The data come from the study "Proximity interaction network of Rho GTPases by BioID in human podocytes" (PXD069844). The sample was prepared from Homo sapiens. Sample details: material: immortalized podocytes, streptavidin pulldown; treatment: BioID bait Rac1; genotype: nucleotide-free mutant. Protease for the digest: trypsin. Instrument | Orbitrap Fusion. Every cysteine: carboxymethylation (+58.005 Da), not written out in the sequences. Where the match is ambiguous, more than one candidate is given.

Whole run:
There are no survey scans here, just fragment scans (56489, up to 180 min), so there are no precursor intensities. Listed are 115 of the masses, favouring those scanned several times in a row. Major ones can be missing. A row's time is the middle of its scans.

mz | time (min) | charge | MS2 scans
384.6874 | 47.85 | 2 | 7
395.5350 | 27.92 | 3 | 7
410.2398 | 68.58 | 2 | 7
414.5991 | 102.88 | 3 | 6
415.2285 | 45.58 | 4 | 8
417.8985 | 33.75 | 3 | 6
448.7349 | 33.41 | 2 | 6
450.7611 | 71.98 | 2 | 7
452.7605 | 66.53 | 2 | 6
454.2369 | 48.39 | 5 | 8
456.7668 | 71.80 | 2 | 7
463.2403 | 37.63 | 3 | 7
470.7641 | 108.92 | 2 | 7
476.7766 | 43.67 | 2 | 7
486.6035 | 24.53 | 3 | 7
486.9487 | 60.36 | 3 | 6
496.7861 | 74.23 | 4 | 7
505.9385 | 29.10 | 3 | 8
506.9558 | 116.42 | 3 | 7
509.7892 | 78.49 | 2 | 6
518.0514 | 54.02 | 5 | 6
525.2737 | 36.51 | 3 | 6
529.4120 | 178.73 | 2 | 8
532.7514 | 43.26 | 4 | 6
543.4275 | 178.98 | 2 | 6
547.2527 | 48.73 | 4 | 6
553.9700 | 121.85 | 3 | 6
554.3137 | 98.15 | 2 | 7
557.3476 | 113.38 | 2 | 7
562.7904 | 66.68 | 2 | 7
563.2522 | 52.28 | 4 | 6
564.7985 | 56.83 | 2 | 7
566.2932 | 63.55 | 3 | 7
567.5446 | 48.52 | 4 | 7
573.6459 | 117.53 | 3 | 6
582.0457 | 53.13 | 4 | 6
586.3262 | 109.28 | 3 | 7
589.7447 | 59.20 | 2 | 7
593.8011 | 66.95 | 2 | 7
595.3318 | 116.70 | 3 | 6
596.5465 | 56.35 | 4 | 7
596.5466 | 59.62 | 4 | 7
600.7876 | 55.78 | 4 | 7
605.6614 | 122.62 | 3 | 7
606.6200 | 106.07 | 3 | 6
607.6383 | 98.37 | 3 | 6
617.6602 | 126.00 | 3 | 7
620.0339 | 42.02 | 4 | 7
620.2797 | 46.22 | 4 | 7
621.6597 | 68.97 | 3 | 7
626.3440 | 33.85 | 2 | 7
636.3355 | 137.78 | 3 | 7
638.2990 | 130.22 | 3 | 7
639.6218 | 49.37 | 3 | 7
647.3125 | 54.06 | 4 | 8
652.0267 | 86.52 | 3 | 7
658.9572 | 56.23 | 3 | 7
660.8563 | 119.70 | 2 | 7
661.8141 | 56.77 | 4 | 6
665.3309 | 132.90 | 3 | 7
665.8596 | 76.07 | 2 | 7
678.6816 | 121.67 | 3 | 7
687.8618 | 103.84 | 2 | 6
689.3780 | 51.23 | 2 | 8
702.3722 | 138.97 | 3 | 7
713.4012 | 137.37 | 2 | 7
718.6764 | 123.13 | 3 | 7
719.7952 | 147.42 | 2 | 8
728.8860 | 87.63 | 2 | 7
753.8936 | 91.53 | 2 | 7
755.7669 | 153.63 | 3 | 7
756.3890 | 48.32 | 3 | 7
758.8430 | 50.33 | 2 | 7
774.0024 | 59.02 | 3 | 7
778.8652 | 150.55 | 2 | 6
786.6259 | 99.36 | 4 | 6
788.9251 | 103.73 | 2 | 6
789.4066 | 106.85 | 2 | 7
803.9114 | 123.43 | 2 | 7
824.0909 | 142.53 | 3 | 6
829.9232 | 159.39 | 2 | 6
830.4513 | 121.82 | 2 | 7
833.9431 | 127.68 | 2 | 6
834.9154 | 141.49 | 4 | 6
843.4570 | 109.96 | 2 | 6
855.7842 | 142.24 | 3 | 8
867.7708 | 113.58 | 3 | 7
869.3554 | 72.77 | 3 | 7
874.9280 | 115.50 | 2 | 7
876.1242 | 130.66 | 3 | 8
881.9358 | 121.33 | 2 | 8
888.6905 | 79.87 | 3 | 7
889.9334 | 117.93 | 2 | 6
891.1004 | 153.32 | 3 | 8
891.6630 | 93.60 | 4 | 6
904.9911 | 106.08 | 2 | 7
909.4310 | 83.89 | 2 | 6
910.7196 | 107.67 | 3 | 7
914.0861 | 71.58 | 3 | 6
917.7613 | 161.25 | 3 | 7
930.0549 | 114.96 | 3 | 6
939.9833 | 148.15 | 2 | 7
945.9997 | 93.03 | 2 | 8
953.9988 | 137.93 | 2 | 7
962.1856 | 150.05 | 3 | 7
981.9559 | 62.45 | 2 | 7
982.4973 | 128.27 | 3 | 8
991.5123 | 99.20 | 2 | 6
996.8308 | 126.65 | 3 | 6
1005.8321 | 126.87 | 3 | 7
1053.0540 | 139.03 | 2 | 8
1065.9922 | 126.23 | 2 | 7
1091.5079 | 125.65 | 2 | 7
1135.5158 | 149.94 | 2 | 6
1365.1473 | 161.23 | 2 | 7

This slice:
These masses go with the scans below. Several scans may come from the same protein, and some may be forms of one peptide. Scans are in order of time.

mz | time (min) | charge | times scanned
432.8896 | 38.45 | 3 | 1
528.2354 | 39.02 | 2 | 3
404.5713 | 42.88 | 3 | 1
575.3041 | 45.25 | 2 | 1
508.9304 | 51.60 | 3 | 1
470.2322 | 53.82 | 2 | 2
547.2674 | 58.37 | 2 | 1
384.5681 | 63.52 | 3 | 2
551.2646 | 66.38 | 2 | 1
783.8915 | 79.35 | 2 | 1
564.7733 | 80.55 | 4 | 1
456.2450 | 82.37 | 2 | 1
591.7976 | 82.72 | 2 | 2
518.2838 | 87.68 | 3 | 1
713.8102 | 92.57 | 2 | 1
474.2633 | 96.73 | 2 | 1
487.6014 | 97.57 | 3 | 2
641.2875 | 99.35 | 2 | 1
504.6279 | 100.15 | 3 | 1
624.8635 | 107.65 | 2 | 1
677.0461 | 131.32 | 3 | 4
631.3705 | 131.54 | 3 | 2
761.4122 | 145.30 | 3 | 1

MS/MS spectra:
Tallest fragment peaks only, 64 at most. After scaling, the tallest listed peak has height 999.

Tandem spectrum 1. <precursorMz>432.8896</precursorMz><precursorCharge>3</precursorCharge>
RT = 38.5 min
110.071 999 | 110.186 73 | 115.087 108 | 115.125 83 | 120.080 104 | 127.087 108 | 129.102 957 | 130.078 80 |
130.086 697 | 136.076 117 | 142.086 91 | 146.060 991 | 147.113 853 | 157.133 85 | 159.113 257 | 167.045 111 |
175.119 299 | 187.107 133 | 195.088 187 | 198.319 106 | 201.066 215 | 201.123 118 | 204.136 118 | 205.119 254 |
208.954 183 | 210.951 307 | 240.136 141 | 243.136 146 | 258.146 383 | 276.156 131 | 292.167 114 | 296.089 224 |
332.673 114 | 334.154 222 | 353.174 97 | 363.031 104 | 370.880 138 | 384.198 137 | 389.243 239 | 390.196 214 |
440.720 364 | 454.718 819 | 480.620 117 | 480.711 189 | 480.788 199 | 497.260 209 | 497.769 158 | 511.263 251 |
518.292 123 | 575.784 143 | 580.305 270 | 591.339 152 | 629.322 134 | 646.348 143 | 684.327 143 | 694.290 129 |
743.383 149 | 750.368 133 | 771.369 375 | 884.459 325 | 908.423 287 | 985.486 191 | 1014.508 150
Peptide candidates:
1. HGGLREEELEK | 99%
Peak identities: 147.113: y1, 276.156: y2, 389.243: y3, 518.292: y4, 580.305: y10++, 195.088: b2, 390.196: b7++, 908.423: b8, 454.718: b8++, 511.263: b9++, 575.784: b10++, 129.102: y1-H2O, 130.086: y1-NH3, 258.146: y2-H2O, 629.322: y5-H2O, 110.071: imm. H

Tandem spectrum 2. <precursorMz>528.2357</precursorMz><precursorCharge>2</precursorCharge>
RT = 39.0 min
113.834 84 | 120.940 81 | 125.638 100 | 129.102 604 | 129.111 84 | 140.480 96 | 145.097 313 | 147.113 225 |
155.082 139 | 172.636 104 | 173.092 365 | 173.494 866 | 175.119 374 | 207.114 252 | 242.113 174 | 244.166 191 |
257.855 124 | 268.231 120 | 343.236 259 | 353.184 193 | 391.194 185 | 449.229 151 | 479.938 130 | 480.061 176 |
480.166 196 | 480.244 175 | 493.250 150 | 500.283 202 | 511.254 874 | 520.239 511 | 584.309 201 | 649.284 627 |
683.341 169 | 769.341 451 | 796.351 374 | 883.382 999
Peptide candidates:
1. ATSFEESER | 99%
Peak identities: 175.119: y1, 391.194: y3, 520.239: y4, 649.284: y5, 796.351: y6, 883.382: y7, 173.092: b2, 155.082: b2-H2O, 242.113: b3-H2O, 145.097: a2

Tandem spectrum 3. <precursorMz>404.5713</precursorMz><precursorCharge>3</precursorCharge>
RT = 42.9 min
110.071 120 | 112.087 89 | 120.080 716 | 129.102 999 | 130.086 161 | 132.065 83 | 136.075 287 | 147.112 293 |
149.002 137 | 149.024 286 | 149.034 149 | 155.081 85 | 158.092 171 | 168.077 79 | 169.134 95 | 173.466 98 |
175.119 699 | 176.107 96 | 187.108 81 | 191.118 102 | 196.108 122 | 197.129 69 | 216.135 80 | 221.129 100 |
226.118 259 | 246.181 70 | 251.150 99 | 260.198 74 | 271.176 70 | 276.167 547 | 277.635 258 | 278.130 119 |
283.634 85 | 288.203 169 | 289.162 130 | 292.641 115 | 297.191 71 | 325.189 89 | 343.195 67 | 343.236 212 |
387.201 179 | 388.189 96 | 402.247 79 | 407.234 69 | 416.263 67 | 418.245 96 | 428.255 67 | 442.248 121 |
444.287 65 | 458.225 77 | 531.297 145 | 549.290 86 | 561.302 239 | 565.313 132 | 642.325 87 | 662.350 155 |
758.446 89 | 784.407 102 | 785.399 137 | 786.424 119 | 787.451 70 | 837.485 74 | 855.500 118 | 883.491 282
Peptide candidates:
1. (fo)-ISKPGAVSTPVK | 30%
2. ISKPGAVS(fo)TPVK | 5%
3. none of these | 65%
Positional isomers that this scan does not fully resolve.
Peak identities, assuming the first: 147.112: y1, 246.181: y2, 343.236: y3, 444.287: y4, 758.446: y8, 855.500: y9, 428.255: y9++, 129.102: y1-H2O, 130.086: y1-NH3, 837.485: y9-H2O, 565.313: b6-NH3

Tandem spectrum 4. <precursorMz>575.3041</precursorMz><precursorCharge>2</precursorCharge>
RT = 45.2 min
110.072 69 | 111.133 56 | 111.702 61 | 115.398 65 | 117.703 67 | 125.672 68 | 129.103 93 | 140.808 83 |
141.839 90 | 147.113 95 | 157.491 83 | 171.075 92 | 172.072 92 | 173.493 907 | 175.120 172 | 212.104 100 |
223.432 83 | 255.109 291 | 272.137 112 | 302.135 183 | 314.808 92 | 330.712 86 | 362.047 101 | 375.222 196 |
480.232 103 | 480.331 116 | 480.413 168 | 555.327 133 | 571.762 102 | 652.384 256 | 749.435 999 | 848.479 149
Peptide candidates:
1. NGTQPPPVPSR | 99%
Peak identities: 175.120: y1, 555.327: y5, 652.384: y6, 749.435: y7, 375.222: y7++, 172.072: b2, 255.109: b3-H2O

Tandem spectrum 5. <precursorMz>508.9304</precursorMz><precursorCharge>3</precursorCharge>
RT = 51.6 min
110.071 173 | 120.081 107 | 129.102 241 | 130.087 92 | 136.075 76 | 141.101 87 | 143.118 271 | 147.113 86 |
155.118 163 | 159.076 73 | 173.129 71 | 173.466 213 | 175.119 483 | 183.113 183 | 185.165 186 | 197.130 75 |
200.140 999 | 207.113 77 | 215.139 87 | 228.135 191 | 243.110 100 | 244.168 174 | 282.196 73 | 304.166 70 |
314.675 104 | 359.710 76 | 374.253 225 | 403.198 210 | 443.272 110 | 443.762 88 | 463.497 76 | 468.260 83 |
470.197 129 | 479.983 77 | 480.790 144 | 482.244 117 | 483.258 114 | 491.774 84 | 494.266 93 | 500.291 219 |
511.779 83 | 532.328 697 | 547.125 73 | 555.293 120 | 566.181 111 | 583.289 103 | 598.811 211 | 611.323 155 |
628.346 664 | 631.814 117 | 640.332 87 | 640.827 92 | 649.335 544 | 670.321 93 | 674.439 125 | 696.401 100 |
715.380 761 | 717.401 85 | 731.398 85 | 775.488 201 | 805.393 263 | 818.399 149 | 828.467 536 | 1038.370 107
Peptide candidates:
1. NLTSSGHLSPQVER | 99%
Peak identities: 175.119: y1, 304.166: y2, 628.346: y5, 314.675: y5++, 715.380: y6, 828.467: y7, 483.258: y8++, 511.779: y9++, 555.293: y10++, 598.811: y11++, 649.335: y12++, 228.135: b2, 611.323: b12++, 640.332: y12-H2O++, 640.827: y12-NH3++, 200.140: a2, 110.071: imm. H

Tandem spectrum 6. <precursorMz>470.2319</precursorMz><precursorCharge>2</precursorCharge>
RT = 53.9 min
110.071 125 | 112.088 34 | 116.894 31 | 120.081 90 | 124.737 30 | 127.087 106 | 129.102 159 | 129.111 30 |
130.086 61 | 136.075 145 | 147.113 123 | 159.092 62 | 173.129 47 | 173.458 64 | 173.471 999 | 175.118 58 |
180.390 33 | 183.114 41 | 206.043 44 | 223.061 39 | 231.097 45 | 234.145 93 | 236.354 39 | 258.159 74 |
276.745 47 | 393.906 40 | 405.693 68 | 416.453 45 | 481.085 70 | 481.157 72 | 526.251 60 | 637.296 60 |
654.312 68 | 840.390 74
Peptide candidates:
1. VWQYESK | 98%
Peak identities: 147.113: y1, 234.145: y2, 526.251: y4, 654.312: y5, 840.390: y6, 129.102: y1-H2O, 130.086: y1-NH3, 258.159: a2, 136.075: imm. Y, 159.092: imm. W

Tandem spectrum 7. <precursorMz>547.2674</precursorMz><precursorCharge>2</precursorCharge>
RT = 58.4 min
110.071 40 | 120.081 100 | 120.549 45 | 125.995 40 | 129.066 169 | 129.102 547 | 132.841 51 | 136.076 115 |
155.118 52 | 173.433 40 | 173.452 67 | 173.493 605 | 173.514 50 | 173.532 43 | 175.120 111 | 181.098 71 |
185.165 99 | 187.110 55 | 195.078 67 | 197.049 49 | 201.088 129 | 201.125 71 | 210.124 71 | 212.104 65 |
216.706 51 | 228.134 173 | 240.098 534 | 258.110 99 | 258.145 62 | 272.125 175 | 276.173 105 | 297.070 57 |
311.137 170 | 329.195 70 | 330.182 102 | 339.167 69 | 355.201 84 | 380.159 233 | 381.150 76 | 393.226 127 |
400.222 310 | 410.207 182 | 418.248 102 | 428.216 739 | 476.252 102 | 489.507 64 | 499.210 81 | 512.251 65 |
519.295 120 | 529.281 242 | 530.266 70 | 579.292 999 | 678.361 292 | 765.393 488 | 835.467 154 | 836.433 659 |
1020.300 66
Peptide candidates:
1. EQASVGEAFR | 99%
Peak identities: 175.120: y1, 393.226: y3, 579.292: y5, 678.361: y6, 765.393: y7, 836.433: y8, 258.110: b2, 410.207: y8-NH3++, 240.098: b2-H2O, 311.137: b3-H2O, 258.145: internal ASV, 120.081: imm. F

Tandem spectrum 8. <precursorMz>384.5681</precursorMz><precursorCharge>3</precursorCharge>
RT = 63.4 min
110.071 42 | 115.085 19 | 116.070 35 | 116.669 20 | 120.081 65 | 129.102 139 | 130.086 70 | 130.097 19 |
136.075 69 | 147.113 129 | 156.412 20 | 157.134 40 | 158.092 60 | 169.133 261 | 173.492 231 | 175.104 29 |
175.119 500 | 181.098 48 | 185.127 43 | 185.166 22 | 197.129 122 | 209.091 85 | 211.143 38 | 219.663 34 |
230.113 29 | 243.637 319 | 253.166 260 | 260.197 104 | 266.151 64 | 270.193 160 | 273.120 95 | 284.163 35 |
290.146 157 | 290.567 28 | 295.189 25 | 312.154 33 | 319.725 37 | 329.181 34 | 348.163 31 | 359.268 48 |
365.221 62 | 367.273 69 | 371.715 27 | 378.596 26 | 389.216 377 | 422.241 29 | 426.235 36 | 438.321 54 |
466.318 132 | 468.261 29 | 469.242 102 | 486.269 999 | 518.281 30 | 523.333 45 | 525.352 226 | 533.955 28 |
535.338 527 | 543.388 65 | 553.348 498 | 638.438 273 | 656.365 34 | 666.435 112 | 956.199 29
Peptide candidates:
1. IRPVSLPVDR | 99%
Peak identities: 175.119: y1, 290.146: y2, 389.216: y3, 486.269: y4, 243.637: y4++, 270.193: b2, 466.318: b4, 553.348: b5, 666.435: b6, 158.092: y1-NH3, 273.120: y2-NH3, 468.261: y4-H2O, 469.242: y4-NH3, 253.166: b2-NH3, 535.338: b5-H2O, 438.321: a4, 525.352: a5, 638.438: a6, 169.133: internal PV-CO, 197.129: internal PV, 211.143: internal LP, 266.151: internal PVS-H2O, 284.163: internal PVS, 312.154: internal PVD

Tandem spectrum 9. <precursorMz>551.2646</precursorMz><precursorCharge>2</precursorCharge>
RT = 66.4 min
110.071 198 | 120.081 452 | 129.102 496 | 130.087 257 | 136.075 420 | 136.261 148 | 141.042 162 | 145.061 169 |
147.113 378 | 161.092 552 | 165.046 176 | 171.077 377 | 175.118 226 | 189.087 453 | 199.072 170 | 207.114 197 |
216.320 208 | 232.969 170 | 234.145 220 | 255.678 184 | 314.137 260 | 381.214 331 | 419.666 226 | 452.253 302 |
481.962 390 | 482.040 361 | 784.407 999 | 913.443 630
Peptide candidates:
1. TSEGFQAFSK | 99%
Peak identities: 147.113: y1, 234.145: y2, 381.214: y3, 452.253: y4, 784.407: y7, 913.443: y8, 189.087: b2, 129.102: y1-H2O, 130.087: y1-NH3, 171.077: b2-H2O, 161.092: a2, 120.081: imm. F

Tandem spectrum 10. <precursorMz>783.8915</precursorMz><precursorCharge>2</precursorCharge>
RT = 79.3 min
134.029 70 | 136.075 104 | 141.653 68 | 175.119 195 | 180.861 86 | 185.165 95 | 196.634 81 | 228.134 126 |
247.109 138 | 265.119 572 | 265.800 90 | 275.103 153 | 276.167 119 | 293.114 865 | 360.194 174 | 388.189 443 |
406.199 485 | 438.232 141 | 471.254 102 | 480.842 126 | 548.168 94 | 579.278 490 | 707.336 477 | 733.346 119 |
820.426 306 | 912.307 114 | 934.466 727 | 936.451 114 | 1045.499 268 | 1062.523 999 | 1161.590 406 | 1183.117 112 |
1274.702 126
Peptide candidates:
1. EYLVQNLQSSETR | 99%
Peak identities: 175.119: y1, 276.167: y2, 579.278: y5, 707.336: y6, 820.426: y7, 934.466: y8, 1062.523: y9, 1161.590: y10, 293.114: b2, 406.199: b3, 1045.499: y9-NH3, 275.103: b2-H2O, 388.189: b3-H2O, 265.119: a2, 228.134: internal VQ, 136.075: imm. Y

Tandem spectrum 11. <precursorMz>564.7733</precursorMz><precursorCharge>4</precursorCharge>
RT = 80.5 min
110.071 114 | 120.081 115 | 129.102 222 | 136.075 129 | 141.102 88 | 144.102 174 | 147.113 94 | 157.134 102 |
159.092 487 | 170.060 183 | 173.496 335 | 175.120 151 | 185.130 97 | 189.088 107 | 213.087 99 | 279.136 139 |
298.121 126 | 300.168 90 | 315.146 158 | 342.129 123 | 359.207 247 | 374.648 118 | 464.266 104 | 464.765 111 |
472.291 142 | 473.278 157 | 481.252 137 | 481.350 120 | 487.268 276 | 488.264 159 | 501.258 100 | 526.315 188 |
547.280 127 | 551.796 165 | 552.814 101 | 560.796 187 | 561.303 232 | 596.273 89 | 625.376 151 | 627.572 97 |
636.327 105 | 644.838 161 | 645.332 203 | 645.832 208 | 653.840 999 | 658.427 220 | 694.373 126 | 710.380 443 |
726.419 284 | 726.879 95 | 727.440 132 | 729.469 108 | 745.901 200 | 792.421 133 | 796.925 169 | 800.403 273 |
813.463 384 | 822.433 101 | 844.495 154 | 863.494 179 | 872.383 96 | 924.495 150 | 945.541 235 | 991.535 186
Peptide candidates:
1. STAM(ox)EETAIWEQHTVTLHR | 99%
Peak identities: 175.120: y1, 526.315: y4, 625.376: y5, 726.419: y6, 863.494: y7, 991.535: y8, 560.796: y9++, 653.840: y10++, 710.380: y11++, 745.901: y12++, 189.088: b2, 487.268: y8-H2O++, 551.796: y9-H2O++, 644.838: y10-H2O++, 645.332: y10-NH3++, 110.071: imm. H, 159.092: imm. W, 561.303: y9++ isotope, 645.832: y10-NH3++ isotope

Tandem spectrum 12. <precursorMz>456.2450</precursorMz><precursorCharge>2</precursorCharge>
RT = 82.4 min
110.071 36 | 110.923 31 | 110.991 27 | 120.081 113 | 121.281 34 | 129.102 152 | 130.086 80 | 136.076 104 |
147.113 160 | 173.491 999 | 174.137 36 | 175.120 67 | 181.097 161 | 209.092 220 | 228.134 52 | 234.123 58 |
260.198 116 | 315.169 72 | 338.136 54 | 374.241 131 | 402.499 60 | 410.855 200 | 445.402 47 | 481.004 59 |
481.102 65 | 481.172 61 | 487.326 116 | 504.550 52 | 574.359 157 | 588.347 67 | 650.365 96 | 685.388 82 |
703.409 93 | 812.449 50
Peptide candidates:
1. (pyro)-QPESINLK | 99%
Peak identities: 147.113: y1, 260.198: y2, 374.241: y3, 487.326: y4, 574.359: y5, 209.092: b2, 338.136: b3, 129.102: y1-H2O, 130.086: y1-NH3, 685.388: y6-H2O, 181.097: a2, 315.169: internal SIN

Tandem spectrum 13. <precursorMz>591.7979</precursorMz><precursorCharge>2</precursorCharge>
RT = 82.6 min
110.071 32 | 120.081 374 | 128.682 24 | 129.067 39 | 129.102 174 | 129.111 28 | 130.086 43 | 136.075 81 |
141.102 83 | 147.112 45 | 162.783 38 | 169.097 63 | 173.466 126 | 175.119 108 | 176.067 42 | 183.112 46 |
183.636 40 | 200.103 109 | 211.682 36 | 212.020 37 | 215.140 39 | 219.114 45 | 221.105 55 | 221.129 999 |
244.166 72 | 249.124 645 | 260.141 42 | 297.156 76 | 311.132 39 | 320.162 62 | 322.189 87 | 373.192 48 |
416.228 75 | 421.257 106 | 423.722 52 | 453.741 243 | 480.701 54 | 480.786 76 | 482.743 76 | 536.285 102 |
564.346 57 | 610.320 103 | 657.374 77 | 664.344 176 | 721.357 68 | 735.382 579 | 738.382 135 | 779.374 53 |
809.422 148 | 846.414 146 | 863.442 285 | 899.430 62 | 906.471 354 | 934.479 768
Peptide candidates:
1. TFAQAQDVFR | 99%
Peak identities: 175.119: y1, 322.189: y2, 421.257: y3, 536.285: y4, 664.344: y5, 735.382: y6, 863.442: y7, 934.479: y8, 249.124: b2, 320.162: b3, 846.414: y7-NH3, 221.129: a2, 200.103: internal AQ, 219.114: internal FA, 120.081: imm. F

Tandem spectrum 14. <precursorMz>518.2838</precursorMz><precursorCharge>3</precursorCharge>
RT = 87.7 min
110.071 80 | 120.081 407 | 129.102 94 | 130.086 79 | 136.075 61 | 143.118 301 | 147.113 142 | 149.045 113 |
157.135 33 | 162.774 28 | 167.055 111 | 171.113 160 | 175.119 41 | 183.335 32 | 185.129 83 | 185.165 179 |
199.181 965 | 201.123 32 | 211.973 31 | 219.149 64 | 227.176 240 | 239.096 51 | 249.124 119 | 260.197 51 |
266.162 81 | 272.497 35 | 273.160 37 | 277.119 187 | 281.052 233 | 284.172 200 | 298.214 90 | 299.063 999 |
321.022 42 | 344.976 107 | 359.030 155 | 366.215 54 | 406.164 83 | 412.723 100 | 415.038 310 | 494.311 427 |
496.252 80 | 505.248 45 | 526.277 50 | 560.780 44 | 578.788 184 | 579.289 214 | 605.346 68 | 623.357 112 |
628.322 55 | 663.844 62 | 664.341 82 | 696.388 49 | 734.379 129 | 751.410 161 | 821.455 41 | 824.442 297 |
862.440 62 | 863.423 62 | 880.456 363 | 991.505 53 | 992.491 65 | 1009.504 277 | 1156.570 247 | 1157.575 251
Peptide candidates:
1. LIAVFEEQEPLHK | 99%
Peak identities: 147.113: y1, 284.172: y2, 494.311: y4, 623.357: y5, 751.410: y6, 880.456: y7, 1009.504: y8, 505.248: y8++, 578.788: y9++, 628.322: y10++, 663.844: y11++, 227.176: b2, 298.214: b3, 129.102: y1-H2O, 130.086: y1-NH3, 266.162: y2-H2O, 605.346: y5-H2O, 734.379: y6-NH3, 862.440: y7-H2O, 863.423: y7-NH3, 496.252: y8-H2O++, 199.181: a2, 143.118: internal AV-CO, 157.135: internal IA-CO, 171.113: internal AV, 185.129: internal IA, 249.124: internal FE-CO, 277.119: internal FE, 406.164: internal FEE, 110.071: imm. H, 120.081: imm. F, 579.289: y9++ isotope, 664.341: y11++ isotope

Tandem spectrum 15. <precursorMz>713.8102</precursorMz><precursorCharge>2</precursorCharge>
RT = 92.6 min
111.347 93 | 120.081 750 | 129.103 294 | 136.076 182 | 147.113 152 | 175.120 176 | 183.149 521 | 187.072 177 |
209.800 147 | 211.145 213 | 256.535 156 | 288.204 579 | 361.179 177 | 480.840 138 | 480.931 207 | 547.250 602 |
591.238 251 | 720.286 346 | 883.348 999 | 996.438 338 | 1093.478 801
Peptide candidates:
1. EGFPLYEDDEGR | 99%
Peak identities: 175.120: y1, 361.179: y3, 591.238: y5, 720.286: y6, 883.348: y7, 996.438: y8, 1093.478: y9, 547.250: y9++, 187.072: b2, 183.149: internal PL-CO, 211.145: internal PL, 120.081: imm. F, 136.076: imm. Y

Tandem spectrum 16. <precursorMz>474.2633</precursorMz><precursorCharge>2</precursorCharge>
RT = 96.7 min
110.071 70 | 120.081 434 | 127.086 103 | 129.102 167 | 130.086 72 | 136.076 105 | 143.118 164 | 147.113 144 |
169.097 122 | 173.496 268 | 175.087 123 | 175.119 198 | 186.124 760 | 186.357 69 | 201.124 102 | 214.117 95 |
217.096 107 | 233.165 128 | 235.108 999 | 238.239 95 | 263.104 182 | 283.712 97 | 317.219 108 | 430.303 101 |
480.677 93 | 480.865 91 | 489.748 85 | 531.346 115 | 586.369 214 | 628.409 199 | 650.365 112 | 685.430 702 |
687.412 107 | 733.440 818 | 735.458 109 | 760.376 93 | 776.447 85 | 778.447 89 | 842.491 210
Peptide candidates:
1. DFGPTLGLK | 99%
Peak identities: 147.113: y1, 317.219: y3, 430.303: y4, 531.346: y5, 628.409: y6, 685.430: y7, 263.104: b2, 129.102: y1-H2O, 130.086: y1-NH3, 235.108: a2, 120.081: imm. F

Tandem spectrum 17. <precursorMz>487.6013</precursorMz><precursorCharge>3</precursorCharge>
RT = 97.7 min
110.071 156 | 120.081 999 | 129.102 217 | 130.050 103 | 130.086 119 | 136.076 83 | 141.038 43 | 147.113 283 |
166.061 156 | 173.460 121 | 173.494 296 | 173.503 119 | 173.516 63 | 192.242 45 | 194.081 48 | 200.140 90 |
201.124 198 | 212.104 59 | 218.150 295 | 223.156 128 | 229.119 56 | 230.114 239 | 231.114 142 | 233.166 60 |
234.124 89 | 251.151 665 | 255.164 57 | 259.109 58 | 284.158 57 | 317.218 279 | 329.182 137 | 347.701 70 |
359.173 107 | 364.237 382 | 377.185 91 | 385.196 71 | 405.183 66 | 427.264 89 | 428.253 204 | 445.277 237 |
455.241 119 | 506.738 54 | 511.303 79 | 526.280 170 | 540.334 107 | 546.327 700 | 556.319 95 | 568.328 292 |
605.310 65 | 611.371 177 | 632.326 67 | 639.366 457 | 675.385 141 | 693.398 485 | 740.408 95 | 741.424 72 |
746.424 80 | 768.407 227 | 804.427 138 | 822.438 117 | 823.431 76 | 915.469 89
Peptide candidates:
1. IHLFGAEFTQVAK | 99%
Peak identities: 147.113: y1, 218.150: y2, 317.218: y3, 445.277: y4, 546.327: y5, 693.398: y6, 822.438: y7, 251.151: b2, 364.237: b3, 511.303: b4, 568.328: b5, 639.366: b6, 768.407: b7, 915.469: b8, 129.102: y1-H2O, 130.086: y1-NH3, 200.140: y2-H2O, 201.124: y2-NH3, 427.264: y4-H2O, 428.253: y4-NH3, 675.385: y6-H2O, 804.427: y7-H2O, 223.156: a2, 540.334: a5, 611.371: a6, 740.408: a7, 212.104: internal TQ-H2O, 230.114: internal TQ, 329.182: internal TQV, 359.173: internal FTQ-H2O, 377.185: internal FTQ, 455.241: internal HLFG, 110.071: imm. H, 120.081: imm. F

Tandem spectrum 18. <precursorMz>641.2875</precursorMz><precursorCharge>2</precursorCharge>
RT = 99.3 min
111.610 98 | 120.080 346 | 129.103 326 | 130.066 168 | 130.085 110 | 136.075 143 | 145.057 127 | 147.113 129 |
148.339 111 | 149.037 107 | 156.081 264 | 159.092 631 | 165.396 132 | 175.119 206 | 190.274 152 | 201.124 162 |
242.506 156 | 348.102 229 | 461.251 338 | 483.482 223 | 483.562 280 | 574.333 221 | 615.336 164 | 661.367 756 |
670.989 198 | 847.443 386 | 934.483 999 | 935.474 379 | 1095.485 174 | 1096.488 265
Peptide candidates:
1. WCSWSLSQAR | 99%
Peak identities: 175.119: y1, 461.251: y4, 574.333: y5, 661.367: y6, 847.443: y7, 934.483: y8, 1095.485: y9, 348.102: b2, 201.124: internal SL, 159.092: imm. W

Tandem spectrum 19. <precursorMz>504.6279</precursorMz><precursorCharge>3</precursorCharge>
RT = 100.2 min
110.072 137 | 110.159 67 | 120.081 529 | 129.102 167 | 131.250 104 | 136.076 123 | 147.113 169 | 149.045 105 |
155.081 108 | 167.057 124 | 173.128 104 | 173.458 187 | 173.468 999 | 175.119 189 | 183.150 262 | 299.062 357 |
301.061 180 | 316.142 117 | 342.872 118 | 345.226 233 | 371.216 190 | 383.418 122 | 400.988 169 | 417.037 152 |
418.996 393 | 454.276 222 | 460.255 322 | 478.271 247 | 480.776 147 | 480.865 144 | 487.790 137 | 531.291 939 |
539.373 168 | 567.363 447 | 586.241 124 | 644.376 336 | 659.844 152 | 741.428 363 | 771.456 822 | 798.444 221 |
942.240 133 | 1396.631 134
Peptide candidates:
1. RPVTIFGPIADVAR | 99%
Peak identities: 175.119: y1, 345.226: y3, 460.255: y4, 531.291: y5, 644.376: y6, 741.428: y7, 371.216: y7++, 798.444: y8, 454.276: b4, 567.363: b5, 771.456: b7, 155.081: internal GP, 120.081: imm. F

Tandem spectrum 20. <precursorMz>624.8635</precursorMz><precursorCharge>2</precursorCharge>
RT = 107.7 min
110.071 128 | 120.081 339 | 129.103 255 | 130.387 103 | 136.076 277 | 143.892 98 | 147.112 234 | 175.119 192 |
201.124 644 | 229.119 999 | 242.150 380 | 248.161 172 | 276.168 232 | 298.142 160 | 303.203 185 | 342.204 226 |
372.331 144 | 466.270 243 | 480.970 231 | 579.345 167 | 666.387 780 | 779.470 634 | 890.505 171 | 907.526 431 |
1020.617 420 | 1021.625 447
Peptide candidates:
1. VELQISIYGVK | 99%
Peak identities: 147.112: y1, 303.203: y3, 466.270: y4, 579.345: y5, 666.387: y6, 779.470: y7, 907.526: y8, 1020.617: y9, 229.119: b2, 342.204: b3, 129.103: y1-H2O, 890.505: y8-NH3, 201.124: a2, 242.150: internal LQ, 136.076: imm. Y, 1021.625: y9 isotope

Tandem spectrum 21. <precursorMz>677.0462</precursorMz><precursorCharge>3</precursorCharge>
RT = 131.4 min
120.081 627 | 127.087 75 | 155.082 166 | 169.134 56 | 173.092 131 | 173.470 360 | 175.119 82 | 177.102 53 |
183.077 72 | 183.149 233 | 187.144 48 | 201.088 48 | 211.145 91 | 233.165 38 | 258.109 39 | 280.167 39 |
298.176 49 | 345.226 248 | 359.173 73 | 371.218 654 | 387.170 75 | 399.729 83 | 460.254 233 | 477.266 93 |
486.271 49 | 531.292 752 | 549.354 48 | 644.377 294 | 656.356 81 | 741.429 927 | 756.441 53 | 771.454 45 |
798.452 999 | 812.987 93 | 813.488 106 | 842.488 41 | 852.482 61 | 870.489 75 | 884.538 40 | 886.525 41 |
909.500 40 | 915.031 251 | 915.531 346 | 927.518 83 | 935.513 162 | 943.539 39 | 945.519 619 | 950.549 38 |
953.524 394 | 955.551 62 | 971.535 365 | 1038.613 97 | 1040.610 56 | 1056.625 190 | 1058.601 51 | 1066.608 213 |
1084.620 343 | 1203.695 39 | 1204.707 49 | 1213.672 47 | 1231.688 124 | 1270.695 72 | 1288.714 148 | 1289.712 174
Relative to scan 19, the neutral mass is about 517.25 Da heavier. The peaks in common include that scan's y1, y3, y4, y5, y6, y7, y7++ and y8. Shifted by that mass: that scan's b4 to 971.535 (b9 here), b5 to 1084.620 (b10 here), b7 to 1288.714 (b12 here).
Peptide candidates:
1. EAGFLRPVTIFGPIADVAR | 99%
Peak identities: 175.119: y1, 345.226: y3, 460.254: y4, 531.292: y5, 644.377: y6, 741.429: y7, 371.218: y7++, 798.452: y8, 399.729: y8++, 945.519: y9, 1058.601: y10, 756.441: y14++, 812.987: y15++, 886.525: y16++, 915.031: y17++, 950.549: y18++, 201.088: b2, 258.109: b3, 870.489: b8, 971.535: b9, 486.271: b9++, 1084.620: b10, 1231.688: b11, 1288.714: b12, 927.518: y9-H2O, 183.077: b2-H2O, 387.170: b4-H2O, 656.356: b6-H2O, 852.482: b8-H2O, 953.524: b9-H2O, 477.266: b9-H2O++, 1066.608: b10-H2O, 1213.672: b11-H2O, 1270.695: b12-H2O, 173.092: a2, 842.488: a8, 943.539: a9, 1056.625: a10, 1203.695: a11, 127.087: internal GP-CO, 155.082: internal GP, 183.149: internal PI-CO, 211.145: internal PI, 280.167: internal PVT-H2O, 298.176: internal PVT, 120.081: imm. F, 813.488: y15++ isotope, 915.531: y17++ isotope, 1204.707: a11 isotope, 1289.712: b12 isotope

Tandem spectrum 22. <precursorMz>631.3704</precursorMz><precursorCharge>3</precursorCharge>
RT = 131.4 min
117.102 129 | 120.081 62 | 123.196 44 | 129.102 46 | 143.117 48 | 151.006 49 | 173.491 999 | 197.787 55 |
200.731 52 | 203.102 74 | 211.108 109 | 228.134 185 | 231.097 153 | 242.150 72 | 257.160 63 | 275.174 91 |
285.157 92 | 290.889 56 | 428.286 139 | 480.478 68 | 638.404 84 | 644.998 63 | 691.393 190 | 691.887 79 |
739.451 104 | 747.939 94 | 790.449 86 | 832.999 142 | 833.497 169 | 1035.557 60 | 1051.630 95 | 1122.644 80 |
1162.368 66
Peptide candidates:
1. VQGLLSTAAAQLTHLIQK | 99%
Peak identities: 275.174: y2, 638.404: y5, 739.451: y6, 1051.630: y9, 1122.644: y10, 691.393: y13++, 747.939: y14++, 832.999: y16++, 228.134: b2, 285.157: b3, 129.102: y1-H2O, 211.108: b2-NH3, 257.160: a3, 833.497: y16++ isotope

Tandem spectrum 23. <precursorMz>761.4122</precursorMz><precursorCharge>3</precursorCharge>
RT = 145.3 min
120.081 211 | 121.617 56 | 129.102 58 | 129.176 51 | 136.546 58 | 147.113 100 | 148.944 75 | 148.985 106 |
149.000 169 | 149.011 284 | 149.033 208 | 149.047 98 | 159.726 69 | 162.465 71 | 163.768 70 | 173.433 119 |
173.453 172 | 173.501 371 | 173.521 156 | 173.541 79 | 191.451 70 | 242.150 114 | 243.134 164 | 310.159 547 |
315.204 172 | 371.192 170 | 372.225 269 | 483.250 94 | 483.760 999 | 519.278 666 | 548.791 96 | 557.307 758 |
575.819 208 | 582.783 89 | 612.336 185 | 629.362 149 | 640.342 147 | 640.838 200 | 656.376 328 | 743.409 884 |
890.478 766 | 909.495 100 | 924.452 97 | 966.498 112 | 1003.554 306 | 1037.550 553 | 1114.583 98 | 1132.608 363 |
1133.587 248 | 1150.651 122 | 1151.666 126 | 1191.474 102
Peptide candidates:
1. IQEIQK(bio)AIELFSVGQGPAK | 90%
Peak identities: 147.113: y1, 315.204: y3, 372.225: y4, 557.307: y6, 656.376: y7, 743.409: y8, 890.478: y9, 1003.554: y10, 1132.608: y11, 242.150: b2, 371.192: b3, 612.336: b5, 966.498: b6, 483.760: b6++, 1037.550: b7, 519.278: b7++, 575.819: b8++, 640.342: b9++, 129.102: y1-H2O, 1114.583: y11-H2O, 243.134: internal EI, 120.081: imm. F, 640.838: b9++ isotope

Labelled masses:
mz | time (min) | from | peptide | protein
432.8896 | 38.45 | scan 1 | HGGLREEELEK | PARD3B
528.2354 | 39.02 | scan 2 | ATSFEESER | ARHGAP29
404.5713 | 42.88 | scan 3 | (fo)-ISKPGAVSTPVK (only a guess) | TJP1, if the peptide is right
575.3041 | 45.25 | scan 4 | NGTQPPPVPSR | GULP1
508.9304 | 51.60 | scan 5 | NLTSSGHLSPQVER | EVC2
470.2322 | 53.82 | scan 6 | VWQYESK | EVC2
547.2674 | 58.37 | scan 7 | EQASVGEAFR | EVC2
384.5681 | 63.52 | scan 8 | IRPVSLPVDR | ARHGAP29
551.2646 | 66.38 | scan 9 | TSEGFQAFSK | EVC2
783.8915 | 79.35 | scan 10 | EYLVQNLQSSETR | EVC2
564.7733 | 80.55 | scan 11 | STAM(ox)EETAIWEQHTVTLHR | TJP1
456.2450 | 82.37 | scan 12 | (pyro)-QPESINLK | PARD3B
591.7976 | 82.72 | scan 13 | TFAQAQDVFR | PARD3B
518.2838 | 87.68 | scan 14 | LIAVFEEQEPLHK | PARD3B
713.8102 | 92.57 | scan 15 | EGFPLYEDDEGR | PARD3B
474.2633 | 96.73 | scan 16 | DFGPTLGLK | PARD3B
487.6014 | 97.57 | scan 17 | IHLFGAEFTQVAK | ARHGAP29
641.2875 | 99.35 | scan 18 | WCSWSLSQAR | SLC3A2
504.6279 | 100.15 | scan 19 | RPVTIFGPIADVAR | TJP1
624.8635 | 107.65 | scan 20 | VELQISIYGVK | GULP1
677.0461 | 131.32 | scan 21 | EAGFLRPVTIFGPIADVAR | TJP1
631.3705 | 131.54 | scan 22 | VQGLLSTAAAQLTHLIQK | EVC2
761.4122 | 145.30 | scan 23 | IQEIQK(bio)AIELFSVGQGPAK | NMT1

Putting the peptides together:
- Scans 1, 12, 13, 14, 15 and 16: 6 peptides of Partitioning defective 3 homolog B (PARD3B, Q8TEW8). These scans cover residues 75-87, 266-275, 699-706, 734-742, 897-907 and 1039-1050 of its 1205 residues.
- Scans 2, 8 and 17: 3 peptides of Rho GTPase-activating protein 29 (ARHGAP29, Q52LW3). These scans cover residues 666-678, 947-955 and 1015-1024 of its 1261 residues.
- Scans 4 and 20: 2 peptides of PTB domain-containing engulfment adapter protein 1 (GULP1, Q9UBP9). These scans cover residues 70-80 and 235-245 of its 304 residues.
- Scans 5, 6, 7, 9, 10 and 22: 6 peptides of Limbin (EVC2, Q86UK5). These scans cover residues 222-231, 336-342, 413-426, 596-626 and 689-698 of its 1308 residues.
- Scans 11, 19 and 21: 3 peptides of Tight junction protein 1 (TJP1, Q07157). These scans cover residues 10-28 and 640-658 of its 1748 residues. Scan 3 may belong here too.